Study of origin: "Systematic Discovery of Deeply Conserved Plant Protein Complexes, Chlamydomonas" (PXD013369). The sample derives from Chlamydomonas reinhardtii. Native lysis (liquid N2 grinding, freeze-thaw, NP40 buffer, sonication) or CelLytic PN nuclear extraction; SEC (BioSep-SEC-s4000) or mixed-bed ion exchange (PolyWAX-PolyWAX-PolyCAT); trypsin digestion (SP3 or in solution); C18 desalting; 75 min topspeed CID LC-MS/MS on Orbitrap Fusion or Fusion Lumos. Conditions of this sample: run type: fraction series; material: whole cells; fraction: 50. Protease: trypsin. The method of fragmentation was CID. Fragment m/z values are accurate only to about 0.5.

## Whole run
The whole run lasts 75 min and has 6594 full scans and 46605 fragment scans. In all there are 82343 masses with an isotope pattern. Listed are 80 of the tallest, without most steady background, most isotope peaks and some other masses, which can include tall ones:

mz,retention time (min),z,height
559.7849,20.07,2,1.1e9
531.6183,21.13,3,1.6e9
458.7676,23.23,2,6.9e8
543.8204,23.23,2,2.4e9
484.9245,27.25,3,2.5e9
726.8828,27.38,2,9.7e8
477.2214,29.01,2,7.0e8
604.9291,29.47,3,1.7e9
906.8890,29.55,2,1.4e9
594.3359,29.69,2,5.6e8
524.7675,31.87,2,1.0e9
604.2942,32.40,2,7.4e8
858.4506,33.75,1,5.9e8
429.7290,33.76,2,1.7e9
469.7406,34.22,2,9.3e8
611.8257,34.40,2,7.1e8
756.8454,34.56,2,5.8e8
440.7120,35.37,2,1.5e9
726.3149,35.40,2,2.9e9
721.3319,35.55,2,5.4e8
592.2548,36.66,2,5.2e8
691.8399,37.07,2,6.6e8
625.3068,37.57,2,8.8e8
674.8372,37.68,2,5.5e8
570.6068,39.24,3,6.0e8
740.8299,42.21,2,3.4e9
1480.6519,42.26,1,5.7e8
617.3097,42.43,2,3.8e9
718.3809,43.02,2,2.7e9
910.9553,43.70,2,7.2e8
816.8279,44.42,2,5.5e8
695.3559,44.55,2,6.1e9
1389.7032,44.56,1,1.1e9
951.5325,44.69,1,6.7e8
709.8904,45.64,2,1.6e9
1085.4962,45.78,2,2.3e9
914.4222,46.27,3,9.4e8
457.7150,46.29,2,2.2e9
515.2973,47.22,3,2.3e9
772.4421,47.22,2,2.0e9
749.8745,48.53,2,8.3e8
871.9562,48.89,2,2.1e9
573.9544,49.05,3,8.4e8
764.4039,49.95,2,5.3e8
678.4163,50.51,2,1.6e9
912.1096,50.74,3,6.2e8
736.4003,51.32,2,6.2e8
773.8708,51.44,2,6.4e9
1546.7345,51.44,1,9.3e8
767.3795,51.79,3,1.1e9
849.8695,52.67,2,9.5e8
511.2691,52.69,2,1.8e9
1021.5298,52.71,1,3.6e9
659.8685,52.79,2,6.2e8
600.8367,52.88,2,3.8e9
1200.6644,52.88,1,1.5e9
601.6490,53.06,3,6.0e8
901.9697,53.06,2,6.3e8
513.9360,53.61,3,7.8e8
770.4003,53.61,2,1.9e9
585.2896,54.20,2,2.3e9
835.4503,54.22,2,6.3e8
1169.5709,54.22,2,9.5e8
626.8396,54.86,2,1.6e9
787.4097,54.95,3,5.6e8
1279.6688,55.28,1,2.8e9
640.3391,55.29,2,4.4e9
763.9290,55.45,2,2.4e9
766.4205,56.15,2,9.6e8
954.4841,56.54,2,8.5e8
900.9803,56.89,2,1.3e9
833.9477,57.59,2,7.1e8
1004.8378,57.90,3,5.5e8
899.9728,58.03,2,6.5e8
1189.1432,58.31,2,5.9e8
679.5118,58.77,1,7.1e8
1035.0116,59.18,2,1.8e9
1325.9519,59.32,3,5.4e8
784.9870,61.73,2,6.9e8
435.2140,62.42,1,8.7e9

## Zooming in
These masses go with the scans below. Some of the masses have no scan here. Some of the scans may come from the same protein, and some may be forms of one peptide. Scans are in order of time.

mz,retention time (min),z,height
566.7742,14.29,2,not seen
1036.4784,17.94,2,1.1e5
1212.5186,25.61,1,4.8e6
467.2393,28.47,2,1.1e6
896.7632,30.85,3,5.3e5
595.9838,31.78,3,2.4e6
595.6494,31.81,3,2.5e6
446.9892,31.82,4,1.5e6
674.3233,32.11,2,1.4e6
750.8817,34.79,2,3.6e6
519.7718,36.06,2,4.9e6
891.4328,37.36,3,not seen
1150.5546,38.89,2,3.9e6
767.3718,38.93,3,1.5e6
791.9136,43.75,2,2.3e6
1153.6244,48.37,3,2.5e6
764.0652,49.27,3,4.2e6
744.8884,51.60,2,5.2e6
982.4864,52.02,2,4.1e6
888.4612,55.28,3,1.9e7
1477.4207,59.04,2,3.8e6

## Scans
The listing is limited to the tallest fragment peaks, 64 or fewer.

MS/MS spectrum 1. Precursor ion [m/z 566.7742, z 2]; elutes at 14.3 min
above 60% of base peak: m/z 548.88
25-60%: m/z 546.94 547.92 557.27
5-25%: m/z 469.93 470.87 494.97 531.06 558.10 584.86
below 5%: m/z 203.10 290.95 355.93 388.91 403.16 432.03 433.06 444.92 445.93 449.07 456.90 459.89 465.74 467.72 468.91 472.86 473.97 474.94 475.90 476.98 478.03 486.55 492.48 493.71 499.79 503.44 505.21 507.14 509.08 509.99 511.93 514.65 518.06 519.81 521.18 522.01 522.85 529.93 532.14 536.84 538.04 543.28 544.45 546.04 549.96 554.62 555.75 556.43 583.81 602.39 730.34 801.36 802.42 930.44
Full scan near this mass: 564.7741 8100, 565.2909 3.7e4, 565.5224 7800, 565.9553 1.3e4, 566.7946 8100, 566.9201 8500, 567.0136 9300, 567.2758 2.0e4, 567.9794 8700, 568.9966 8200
Annotated peaks:
- 930.44: y10
- 531.06: b5
- 557.27: precursor-18^2
- 532.14: b5 13C
Top candidate: MAEAQQAAAGGK, probability 90%

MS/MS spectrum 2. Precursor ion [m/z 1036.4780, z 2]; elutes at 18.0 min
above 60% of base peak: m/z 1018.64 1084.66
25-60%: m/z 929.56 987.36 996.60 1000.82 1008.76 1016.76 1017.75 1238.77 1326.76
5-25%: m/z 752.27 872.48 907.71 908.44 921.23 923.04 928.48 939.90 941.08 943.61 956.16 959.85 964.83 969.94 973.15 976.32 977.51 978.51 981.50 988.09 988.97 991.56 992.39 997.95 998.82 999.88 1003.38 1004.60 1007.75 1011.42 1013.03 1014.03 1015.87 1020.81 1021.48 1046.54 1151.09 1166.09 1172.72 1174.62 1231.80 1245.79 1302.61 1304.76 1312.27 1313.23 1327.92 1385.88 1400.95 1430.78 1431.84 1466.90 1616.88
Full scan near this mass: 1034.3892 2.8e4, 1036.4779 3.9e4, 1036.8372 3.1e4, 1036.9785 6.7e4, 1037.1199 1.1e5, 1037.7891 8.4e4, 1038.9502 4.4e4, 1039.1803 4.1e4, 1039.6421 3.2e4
Annotated peaks:
- 1046.54: y14
- 1174.62: y16 +GA
- 1245.79: y17 +A
- 1302.61: y18 +G
- 1430.78: y20 +GA
- 872.48: y25^2
- 943.61: y27^2 +AA
- 752.27: b11-18
- 1431.84: y20 13C
Top candidate: DAAAGAGGAGAGAGASGGGGGGGGSAVAR, probability 90%

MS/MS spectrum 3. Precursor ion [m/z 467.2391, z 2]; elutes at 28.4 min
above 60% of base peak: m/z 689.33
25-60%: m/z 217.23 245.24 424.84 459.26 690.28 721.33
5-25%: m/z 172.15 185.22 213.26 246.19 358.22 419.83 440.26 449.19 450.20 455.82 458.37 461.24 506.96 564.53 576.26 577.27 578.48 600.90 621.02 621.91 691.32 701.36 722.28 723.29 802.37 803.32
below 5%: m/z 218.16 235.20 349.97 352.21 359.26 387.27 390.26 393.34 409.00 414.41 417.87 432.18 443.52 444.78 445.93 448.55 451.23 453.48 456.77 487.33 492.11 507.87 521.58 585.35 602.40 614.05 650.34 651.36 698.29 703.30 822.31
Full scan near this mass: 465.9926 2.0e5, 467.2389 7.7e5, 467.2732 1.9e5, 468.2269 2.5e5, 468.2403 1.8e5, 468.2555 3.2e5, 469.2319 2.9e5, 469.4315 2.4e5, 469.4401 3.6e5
Annotated peaks:
- 390.26: y4
- 461.24: y5 +A
- 576.26: y6 +D
- 689.33: y7 +L
- 802.37: y8 +L
- 245.24: b2 +ML
- 358.22: b3 +L
- 217.23: a2
- 458.37: precursor-18^2
- 577.27: y6 13C
- 690.28: y7 13C
- 803.32: y8 13C
Top candidate: MLLDAGADK, probability 99%

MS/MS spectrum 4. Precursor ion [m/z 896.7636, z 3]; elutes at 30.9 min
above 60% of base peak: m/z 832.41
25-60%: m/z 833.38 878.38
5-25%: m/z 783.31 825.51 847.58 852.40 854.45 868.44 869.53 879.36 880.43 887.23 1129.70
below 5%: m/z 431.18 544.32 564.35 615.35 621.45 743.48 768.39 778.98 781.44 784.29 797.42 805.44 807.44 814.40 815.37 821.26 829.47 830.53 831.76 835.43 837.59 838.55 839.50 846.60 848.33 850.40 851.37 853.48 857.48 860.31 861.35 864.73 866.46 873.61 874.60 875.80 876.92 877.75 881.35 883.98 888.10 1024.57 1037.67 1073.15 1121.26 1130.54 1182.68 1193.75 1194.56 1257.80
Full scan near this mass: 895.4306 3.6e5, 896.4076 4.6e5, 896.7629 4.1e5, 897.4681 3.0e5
Annotated peaks:
- 431.18: y3 +QQR
- 544.32: y4 +L
- 615.35: y5 +A
- 857.48: y7 +NQ
- 846.60: y15^2
- 866.46: b7
- 852.40: b15^2
- 1129.70: b20^2
Top candidate: RPEVQQQMAAM(ox)QAAM(ox)QNQALQQR, probability 45%; else RPEVQQQM(ox)AAMQAAM(ox)QNQALQQR, probability 35%; else RPEVQQQM(ox)AAM(ox)QAAMQNQALQQR, probability 10%
The site of the modification is ambiguous.

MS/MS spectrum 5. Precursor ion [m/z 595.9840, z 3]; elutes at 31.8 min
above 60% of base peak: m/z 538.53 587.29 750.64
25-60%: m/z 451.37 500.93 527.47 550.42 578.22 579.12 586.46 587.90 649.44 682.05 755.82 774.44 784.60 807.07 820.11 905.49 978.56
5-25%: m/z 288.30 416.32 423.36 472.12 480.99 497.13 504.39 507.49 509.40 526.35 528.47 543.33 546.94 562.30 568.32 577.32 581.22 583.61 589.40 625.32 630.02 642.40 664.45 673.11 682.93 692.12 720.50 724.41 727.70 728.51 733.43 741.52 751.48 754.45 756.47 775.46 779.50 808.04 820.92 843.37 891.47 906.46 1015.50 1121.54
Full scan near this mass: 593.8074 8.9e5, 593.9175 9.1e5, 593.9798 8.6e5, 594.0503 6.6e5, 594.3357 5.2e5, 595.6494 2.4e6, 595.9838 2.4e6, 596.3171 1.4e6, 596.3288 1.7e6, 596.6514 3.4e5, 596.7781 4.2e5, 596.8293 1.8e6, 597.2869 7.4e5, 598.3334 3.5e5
Annotated peaks:
- 527.47: y5
- 664.45: y6 +H
- 779.50: y7 +D
- 472.12: y8^2 +Y
- 507.49: y9^2 +A
- 682.05: y12^2 +YSV
- 750.64: y13^2 +H
- 500.93: y13^3
- 807.07: y14^2 +L
- 538.53: y14^3
- 562.30: y15^3 +A
- 423.36: b4
- 586.46: b5 +Y
- 843.37: b8 +SVA
- 1121.54: b10 +YD
- 630.02: b11^2 +H
- 784.60: b14^2 +PVI
- 820.11: b15^2 +A
- 509.40: y5-18
- 568.32: b5-18
- 754.45: b7-18
- 528.47: y5 13C
Top candidate: TALHYSVAYDHPVIAK isolated at M+1, probability 99%

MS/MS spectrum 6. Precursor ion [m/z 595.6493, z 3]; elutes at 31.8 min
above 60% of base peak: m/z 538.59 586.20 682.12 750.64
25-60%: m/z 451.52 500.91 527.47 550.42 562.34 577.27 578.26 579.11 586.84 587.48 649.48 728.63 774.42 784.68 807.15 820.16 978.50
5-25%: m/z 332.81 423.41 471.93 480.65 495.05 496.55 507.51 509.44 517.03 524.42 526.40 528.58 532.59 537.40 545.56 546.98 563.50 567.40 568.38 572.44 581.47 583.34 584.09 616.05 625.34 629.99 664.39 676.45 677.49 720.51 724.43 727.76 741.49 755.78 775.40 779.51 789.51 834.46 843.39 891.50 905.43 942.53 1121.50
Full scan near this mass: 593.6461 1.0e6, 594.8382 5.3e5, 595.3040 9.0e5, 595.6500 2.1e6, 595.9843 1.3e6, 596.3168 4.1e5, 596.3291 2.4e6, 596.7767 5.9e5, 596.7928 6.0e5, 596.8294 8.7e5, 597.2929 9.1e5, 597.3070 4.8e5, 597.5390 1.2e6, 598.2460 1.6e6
Annotated peaks:
- 527.47: y5
- 664.39: y6 +H
- 779.51: y7 +D
- 942.53: y8 +Y
- 471.93: y8^2
- 507.51: y9^2 +A
- 682.12: y12^2 +YSV
- 750.64: y13^2 +H
- 500.91: y13^3
- 807.15: y14^2 +L
- 538.59: y14^3
- 562.34: y15^3 +A
- 423.41: b4
- 586.20: b5 +Y
- 843.39: b8 +SVA
- 1121.50: b10 +YD
- 629.99: b11^2 +H
- 727.76: b13^2 +PV
- 784.68: b14^2 +I
- 820.16: b15^2 +A
- 509.44: y5-18
- 568.38: b5-18
- 528.58: y5 13C
Top candidate: TALHYSVAYDHPVIAK, probability 99%

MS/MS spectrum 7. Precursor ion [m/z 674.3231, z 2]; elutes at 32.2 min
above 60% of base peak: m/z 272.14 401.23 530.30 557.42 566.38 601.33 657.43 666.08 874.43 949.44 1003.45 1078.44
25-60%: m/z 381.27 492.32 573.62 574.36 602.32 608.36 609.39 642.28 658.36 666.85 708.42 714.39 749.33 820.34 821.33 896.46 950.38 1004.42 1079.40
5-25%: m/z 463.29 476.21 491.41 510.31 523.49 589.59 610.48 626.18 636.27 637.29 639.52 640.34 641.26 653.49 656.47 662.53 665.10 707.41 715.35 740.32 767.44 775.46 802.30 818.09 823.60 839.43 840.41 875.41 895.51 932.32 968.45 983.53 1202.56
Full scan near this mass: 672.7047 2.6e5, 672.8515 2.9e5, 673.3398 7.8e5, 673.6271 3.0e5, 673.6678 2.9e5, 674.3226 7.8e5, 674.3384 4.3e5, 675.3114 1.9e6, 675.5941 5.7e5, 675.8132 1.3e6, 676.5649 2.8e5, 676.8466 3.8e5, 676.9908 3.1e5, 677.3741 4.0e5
Annotated peaks: no ion series assigned
Top candidate: no confident match

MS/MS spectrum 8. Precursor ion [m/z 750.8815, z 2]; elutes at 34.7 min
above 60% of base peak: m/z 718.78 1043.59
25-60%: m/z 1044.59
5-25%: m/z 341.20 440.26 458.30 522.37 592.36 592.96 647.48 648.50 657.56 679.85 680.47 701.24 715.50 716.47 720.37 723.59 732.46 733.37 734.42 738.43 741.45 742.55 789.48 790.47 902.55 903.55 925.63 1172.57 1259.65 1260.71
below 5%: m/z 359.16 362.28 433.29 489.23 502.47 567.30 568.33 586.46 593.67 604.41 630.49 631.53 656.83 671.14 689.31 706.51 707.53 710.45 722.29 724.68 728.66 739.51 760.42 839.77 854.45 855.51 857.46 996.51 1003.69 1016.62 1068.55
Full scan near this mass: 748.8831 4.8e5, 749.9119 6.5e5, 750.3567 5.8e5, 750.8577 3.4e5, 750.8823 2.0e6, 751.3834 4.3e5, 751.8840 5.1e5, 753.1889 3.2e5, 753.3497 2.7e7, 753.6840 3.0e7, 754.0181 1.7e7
Annotated peaks:
- 362.28: y3 +SQK
- 433.29: y4 +A
- 647.48: y6 +DV
- 760.42: y7 +L
- 1043.59: y10 +PDA
- 522.37: y10^2
- 1172.57: y11 +E
- 1259.65: y12 +S
- 679.85: y13^2 +V
- 715.50: y14^2 +A
- 458.30: b5
- 741.45: b8 +PDA
- 854.45: b9 +L
- 1068.55: b11 +DV
- 440.26: b5-18
- 1044.59: y10 13C
- 1260.71: y12 13C
Top candidate: AAVSEPDALDVASQK, probability 99%

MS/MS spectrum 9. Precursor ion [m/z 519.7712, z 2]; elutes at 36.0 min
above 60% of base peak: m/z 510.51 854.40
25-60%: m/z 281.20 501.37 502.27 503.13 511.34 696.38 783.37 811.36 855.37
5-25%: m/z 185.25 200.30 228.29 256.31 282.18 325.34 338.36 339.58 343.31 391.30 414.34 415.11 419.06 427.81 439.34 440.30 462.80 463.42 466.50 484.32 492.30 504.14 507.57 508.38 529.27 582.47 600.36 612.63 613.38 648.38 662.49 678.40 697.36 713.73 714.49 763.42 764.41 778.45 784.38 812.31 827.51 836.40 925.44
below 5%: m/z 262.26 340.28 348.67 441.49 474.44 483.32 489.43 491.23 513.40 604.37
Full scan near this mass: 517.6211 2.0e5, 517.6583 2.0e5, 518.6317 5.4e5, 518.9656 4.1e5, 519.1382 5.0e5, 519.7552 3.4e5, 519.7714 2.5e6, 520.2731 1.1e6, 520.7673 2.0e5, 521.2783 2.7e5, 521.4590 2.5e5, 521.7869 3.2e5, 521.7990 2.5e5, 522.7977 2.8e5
Annotated peaks:
- 338.36: y2 +YR
- 439.34: y3 +T
- 510.51: y4 +A
- 696.38: y5 +W
- 783.37: y6 +S
- 854.40: y7 +A
- 427.81: y7^2
- 925.44: y8 +A
- 463.42: y8^2
- 185.25: b2 +LA
- 256.31: b3 +A
- 343.31: b4 +S
- 529.27: b5 +W
- 600.36: b6 +A
- 492.30: y4-18
- 678.40: y5-18
- 325.34: b4-18
- 582.47: b6-18
- 228.29: a3
- 501.37: a5
- 697.36: y5 13C
- 784.38: y6 13C
- 855.37: y7 13C
Top candidate: LAASWATYR, probability 99%

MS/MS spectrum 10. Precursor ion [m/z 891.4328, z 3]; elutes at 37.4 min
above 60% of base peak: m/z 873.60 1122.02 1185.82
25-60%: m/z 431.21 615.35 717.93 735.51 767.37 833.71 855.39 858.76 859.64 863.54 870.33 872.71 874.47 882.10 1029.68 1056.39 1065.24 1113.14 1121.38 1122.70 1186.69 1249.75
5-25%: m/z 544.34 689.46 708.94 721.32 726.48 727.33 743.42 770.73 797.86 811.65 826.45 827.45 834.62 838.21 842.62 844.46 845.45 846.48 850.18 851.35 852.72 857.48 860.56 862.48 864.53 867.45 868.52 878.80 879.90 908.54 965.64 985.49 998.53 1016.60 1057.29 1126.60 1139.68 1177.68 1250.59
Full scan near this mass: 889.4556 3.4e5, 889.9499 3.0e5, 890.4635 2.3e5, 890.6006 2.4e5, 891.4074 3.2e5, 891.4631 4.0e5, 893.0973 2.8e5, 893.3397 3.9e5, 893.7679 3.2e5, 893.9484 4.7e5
Annotated peaks:
- 431.21: y3 +QQR
- 544.34: y4 +L
- 615.35: y5 +A
- 743.42: y6 +Q
- 857.48: y7 +N
- 985.49: y8 +Q
- 767.37: y13^2
- 1139.68: b10
- 735.51: b13^2 +MQA
- 770.73: b14^2 +A
- 844.46: b15^2 +M(ox)
- 908.54: b16^2 +Q
- 965.64: b17^2 +N
- 1029.68: b18^2 +Q
- 1065.24: b19^2 +A
- 1122.02: b20^2 +L
- 1185.82: b21^2 +Q
- 1249.75: b22^2 +Q
- 721.32: b6-17
- 726.48: b13-18^2 or y6-17
Top candidate: RPEVQQQMAAMQAAM(ox)QNQALQQR, probability 95%

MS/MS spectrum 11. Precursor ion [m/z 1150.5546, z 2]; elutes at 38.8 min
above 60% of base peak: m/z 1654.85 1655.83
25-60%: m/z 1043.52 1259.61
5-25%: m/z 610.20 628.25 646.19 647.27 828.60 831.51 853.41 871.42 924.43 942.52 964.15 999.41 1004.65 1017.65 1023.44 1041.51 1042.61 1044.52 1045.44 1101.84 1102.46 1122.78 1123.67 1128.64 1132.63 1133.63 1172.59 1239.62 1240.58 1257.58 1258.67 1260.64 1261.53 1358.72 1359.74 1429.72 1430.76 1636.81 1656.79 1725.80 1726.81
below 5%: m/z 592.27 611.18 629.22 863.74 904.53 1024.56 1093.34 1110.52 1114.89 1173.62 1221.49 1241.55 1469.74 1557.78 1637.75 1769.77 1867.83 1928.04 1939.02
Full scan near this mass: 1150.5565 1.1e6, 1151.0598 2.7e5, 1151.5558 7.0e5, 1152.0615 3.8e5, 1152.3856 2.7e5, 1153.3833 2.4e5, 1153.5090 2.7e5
Relative to scan 8, the neutral mass is about 799.35 Da heavier. Recurring here: scan 8's y6, y10, y11 and y12. Moved by the same mass: that scan's b5 to 1257.58 (b16 here), b11 to 1867.83 (b22 here).
Annotated peaks:
- 647.27: y6
- 831.51: y8 +AL
- 1043.52: y10 +PD
- 1172.59: y11 +E
- 1259.61: y12 +S
- 1358.72: y13 +V
- 1429.72: y14 +A
- 1557.78: y16 +GA
- 1654.85: y17 +P
- 1725.80: y18 +A
- 964.15: y21^2 +GGS
- 999.41: y22^2 +A
- 646.19: b9
- 871.42: b12 +PGA
- 942.52: b13 +A
- 1041.51: b14 +V
- 1128.64: b15 +S
- 1257.58: b16 +E
- 1469.74: b18 +PD
- 1867.83: b22
- 1939.02: b23 +A
- 1636.81: y17-18
- 628.25: b9-18
- 853.41: b12-18
- 924.43: b13-18
- 1023.44: b14-18
- 1110.52: b15-18
- 1239.62: b16-18
- 629.22: b9-18 13C
- 1024.56: b14-18 13C
- 1042.61: b14 13C
- 1044.52: y10 13C
- 1173.62: y11 13C
- 1258.67: b16 13C
- 1260.64: y12 13C
- 1359.74: y13 13C
- 1430.76: y14 13C
- 1655.83: y17 13C
- 1726.81: y18 13C
Top candidate: GSSAAGGSAPGAAVSEPDALDVASQK, probability 99%

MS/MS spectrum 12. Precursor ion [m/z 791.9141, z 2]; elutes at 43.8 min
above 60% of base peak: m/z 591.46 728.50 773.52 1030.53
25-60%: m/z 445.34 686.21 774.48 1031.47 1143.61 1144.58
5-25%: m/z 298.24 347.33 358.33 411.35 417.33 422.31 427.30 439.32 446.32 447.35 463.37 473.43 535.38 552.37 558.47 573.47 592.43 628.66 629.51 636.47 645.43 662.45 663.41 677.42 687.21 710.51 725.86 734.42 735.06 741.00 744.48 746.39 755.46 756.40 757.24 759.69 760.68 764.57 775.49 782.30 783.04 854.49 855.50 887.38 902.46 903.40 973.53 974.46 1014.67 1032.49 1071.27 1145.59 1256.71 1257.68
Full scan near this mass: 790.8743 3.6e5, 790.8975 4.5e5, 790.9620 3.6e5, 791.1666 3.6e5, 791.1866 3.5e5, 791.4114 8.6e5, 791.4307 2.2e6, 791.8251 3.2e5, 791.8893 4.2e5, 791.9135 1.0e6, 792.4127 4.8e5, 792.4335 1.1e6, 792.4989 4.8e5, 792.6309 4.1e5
Annotated peaks: no ion series assigned
Top candidate: no reliable match

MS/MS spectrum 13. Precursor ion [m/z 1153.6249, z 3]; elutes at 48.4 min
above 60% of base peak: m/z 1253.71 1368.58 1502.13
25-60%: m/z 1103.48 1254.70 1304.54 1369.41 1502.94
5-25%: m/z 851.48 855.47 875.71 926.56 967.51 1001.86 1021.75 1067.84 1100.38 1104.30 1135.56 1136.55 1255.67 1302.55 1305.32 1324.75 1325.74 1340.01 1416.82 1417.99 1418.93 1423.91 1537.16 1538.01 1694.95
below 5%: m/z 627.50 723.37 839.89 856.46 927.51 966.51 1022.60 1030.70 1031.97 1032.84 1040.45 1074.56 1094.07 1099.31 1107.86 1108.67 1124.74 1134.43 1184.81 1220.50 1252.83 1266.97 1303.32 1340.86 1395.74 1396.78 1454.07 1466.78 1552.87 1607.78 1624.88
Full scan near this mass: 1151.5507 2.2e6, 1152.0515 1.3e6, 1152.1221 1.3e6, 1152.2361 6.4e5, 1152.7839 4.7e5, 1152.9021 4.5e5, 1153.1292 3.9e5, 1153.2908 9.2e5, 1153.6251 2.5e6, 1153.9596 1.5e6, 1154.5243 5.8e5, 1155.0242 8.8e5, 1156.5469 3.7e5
Annotated peaks:
- 855.47: y7
- 926.56: y8 +A
- 1253.71: y11 +PTE
- 627.50: y11^2
- 1324.75: y12 +A
- 1395.74: y13 +A
- 1466.78: y14 +A
- 1021.75: y21^2
- 1184.81: y24^2 +AVR
- 1304.54: y27^2 +PAA
- 1340.01: y28^2 +A
- 1368.58: y29^2 +G
- 1417.99: y30^2 +V
- 1502.13: y32^2 +PA
- 723.37: b8
- 851.48: b10 +GA
- 1416.82: b16
- 1067.84: b25^2
- 1103.48: b26^2 +A
- 1266.97: b29^2 +PTE
- 856.46: y7 13C
- 927.51: y8 13C
- 1254.70: y11 13C
- 1325.74: y12 13C
- 1396.78: y13 13C
Top candidate: LGDVAPAVGAPAAAVRPPPAAAAAAAPTEAPEINNIR isolated at M+1, probability 99%

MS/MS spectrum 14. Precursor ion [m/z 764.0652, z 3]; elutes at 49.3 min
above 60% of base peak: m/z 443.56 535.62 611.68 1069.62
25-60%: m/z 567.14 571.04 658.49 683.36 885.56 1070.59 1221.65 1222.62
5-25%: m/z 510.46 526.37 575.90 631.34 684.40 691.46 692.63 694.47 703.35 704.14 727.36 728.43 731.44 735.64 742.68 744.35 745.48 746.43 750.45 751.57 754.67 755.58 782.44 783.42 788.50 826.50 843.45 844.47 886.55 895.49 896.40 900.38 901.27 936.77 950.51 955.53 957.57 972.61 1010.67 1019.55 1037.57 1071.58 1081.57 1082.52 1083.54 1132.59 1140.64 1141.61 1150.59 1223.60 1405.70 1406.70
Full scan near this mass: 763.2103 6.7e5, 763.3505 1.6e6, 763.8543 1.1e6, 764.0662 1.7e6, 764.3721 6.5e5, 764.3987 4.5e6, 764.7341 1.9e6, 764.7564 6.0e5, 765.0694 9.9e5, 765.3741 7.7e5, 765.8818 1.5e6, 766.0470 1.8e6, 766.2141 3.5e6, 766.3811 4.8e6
Annotated peaks:
- 691.46: y6
- 788.50: y7 +P
- 885.56: y8 +P
- 443.56: y8^2
- 972.61: y9 +S
- 1069.62: y10 +P
- 535.62: y10^2
- 1140.64: y11 +A
- 571.04: y11^2
- 735.64: y14^2 +ESI
- 750.45: b7
- 950.51: b9 +AE
- 1037.57: b10 +S
- 1150.59: b11 +I
- 575.90: b11^2
- 1221.65: b12 +A
- 611.68: b12^2
- 1405.70: b14 +PS
- 703.35: b14^2
- 1132.59: b11-18
- 694.47: b14-18^2
- 1019.55: y20^2 or b10-18
- 692.63: y6 13C
- 886.55: y8 13C
- 1070.59: y10 13C
- 1141.61: y11 13C
- 1222.62: b12 13C
- 1406.70: b14 13C
Top candidate: HDELLAAAESIAPSPPPPPQPR, probability 99%

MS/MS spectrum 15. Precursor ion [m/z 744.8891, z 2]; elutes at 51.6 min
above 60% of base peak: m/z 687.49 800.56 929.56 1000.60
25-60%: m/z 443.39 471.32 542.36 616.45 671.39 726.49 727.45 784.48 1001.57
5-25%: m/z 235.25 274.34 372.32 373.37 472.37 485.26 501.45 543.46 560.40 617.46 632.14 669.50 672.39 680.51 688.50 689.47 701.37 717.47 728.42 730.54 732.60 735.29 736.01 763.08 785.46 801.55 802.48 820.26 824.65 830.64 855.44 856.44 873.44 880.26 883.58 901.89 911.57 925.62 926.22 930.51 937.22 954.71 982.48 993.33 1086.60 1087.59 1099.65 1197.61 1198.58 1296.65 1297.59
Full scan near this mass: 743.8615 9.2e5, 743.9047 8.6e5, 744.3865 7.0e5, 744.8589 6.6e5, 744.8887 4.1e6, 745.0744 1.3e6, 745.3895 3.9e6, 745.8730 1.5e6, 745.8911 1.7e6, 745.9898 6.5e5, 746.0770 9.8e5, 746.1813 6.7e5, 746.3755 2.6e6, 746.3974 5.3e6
Annotated peaks:
- 274.34: y2 +VR
- 373.37: y3 +V
- 501.45: y4 +Q
- 616.45: y5 +D
- 687.49: y6 +A
- 800.56: y7 +L
- 929.56: y8 +E
- 1000.60: y9 +A
- 1099.65: y10 +V
- 632.14: y11^2 +Y
- 680.51: y12^2 +P
- 560.40: b5
- 873.44: b8 +ELA
- 669.50: y6-18
- 911.57: y8-18
- 982.48: y9-18
- 372.32: b3-18
- 471.32: b4-18
- 542.36: b5-18
- 671.39: b6-18
- 784.48: b7-18
- 855.44: b8-18
- 1197.61: b11-18
- 1296.65: b12-18
- 736.01: precursor-18^2
- 472.37: b4-18 13C
- 543.46: b5-18 13C
- 617.46: y5 13C
- 672.39: b6-18 13C
- 688.50: y6 13C
- 785.46: b7-18 13C
- 801.55: y7 13C
- 856.44: b8-18 13C
- 930.51: y8 13C
- 1001.57: y9 13C
- 1198.58: b11-18 13C
- 1297.59: b12-18 13C
Top candidate: EPYVAELADQVVR, probability 99%

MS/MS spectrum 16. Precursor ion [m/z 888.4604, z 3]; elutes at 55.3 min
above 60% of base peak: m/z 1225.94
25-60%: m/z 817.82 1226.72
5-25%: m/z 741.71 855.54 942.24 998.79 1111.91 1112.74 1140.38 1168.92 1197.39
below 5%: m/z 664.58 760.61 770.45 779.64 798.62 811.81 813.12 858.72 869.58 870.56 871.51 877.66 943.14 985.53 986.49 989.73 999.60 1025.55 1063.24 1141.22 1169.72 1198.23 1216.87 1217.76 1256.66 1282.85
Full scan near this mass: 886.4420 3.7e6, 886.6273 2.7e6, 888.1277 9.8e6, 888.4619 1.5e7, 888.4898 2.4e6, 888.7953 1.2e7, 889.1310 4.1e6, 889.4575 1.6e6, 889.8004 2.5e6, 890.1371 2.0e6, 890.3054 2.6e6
Annotated peaks:
- 985.53: y8
- 877.66: y16^2
- 942.24: y17^2 +E
- 998.79: y18^2 +L
- 1111.91: y20^2 +PE
- 741.71: y20^3
- 1140.38: y21^2 +G
- 1168.92: y22^2 +G
- 1197.39: y23^2 +G
- 1225.94: y24^2 +G
- 817.82: y24^3
- 855.54: y25^3 +I
- 989.73: y18-18^2
- 986.49: y8 13C
Top candidate: VIGGGGPELEEALLASALSQHEELSR isolated at M+1, probability 98%

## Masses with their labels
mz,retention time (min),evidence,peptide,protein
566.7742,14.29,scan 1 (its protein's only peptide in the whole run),MAEAQQAAAGGK,WW domain-containing protein (A0A2K3DP80) (rests on one peptide)
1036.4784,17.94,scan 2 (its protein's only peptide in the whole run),DAAAGAGGAGAGAGASGGGGGGGGSAVAR,Arp2/3 complex 41 kDa subunit (A0A2K3CSQ7) (rests on one peptide)
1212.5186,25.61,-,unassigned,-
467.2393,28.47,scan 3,MLLDAGADK,Uncharacterized protein (A0A2K3CP02)
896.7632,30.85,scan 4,RPEVQQQMAAM(ox)QAAM(ox)QNQALQQR (site uncertain),Uncharacterized protein (A0A2K3CP02)
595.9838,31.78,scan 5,TALHYSVAYDHPVIAK isolated at M+1,Uncharacterized protein (A0A2K3CP02)
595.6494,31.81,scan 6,TALHYSVAYDHPVIAK,Uncharacterized protein (A0A2K3CP02)
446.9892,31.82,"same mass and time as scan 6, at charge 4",TALHYSVAYDHPVIAK,Uncharacterized protein (A0A2K3CP02)
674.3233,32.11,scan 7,unassigned,-
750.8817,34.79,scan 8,AAVSEPDALDVASQK,VHS domain-containing protein (A0A2K3DQG7)
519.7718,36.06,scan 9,LAASWATYR,VHS domain-containing protein (A0A2K3DQG7)
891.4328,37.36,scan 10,RPEVQQQMAAMQAAM(ox)QNQALQQR,Uncharacterized protein (A0A2K3CP02)
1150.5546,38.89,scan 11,GSSAAGGSAPGAAVSEPDALDVASQK,VHS domain-containing protein (A0A2K3DQG7)
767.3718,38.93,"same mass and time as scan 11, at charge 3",GSSAAGGSAPGAAVSEPDALDVASQK,VHS domain-containing protein (A0A2K3DQG7)
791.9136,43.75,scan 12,unassigned,-
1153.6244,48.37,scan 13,LGDVAPAVGAPAAAVRPPPAAAAAAAPTEAPEINNIR isolated at M+1,Uncharacterized protein (A0A2K3CP02)
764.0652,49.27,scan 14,HDELLAAAESIAPSPPPPPQPR,VHS domain-containing protein (A0A2K3DQG7)
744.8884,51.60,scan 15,EPYVAELADQVVR,VHS domain-containing protein (A0A2K3DQG7)
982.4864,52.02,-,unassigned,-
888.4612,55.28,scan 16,VIGGGGPELEEALLASALSQHEELSR isolated at M+1,VHS domain-containing protein (A0A2K3DQG7)
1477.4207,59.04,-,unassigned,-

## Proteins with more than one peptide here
- Scans 3, 4, 5, 6, 10 and 13: 4 peptides of Uncharacterized protein (CHLRE_17g702200v5, A0A2K3CP02). These scans cover residues 69-91, 133-169, 199-214 and 248-256 of its 290 residues.
- Scans 8, 9, 11, 14, 15 and 16: 6 peptides of VHS domain-containing protein (CHLRE_06g292000v5, A0A2K3DQG7). These scans cover residues 407-419, 427-452, 457-478, 502-527 and 546-554 of its 770 residues.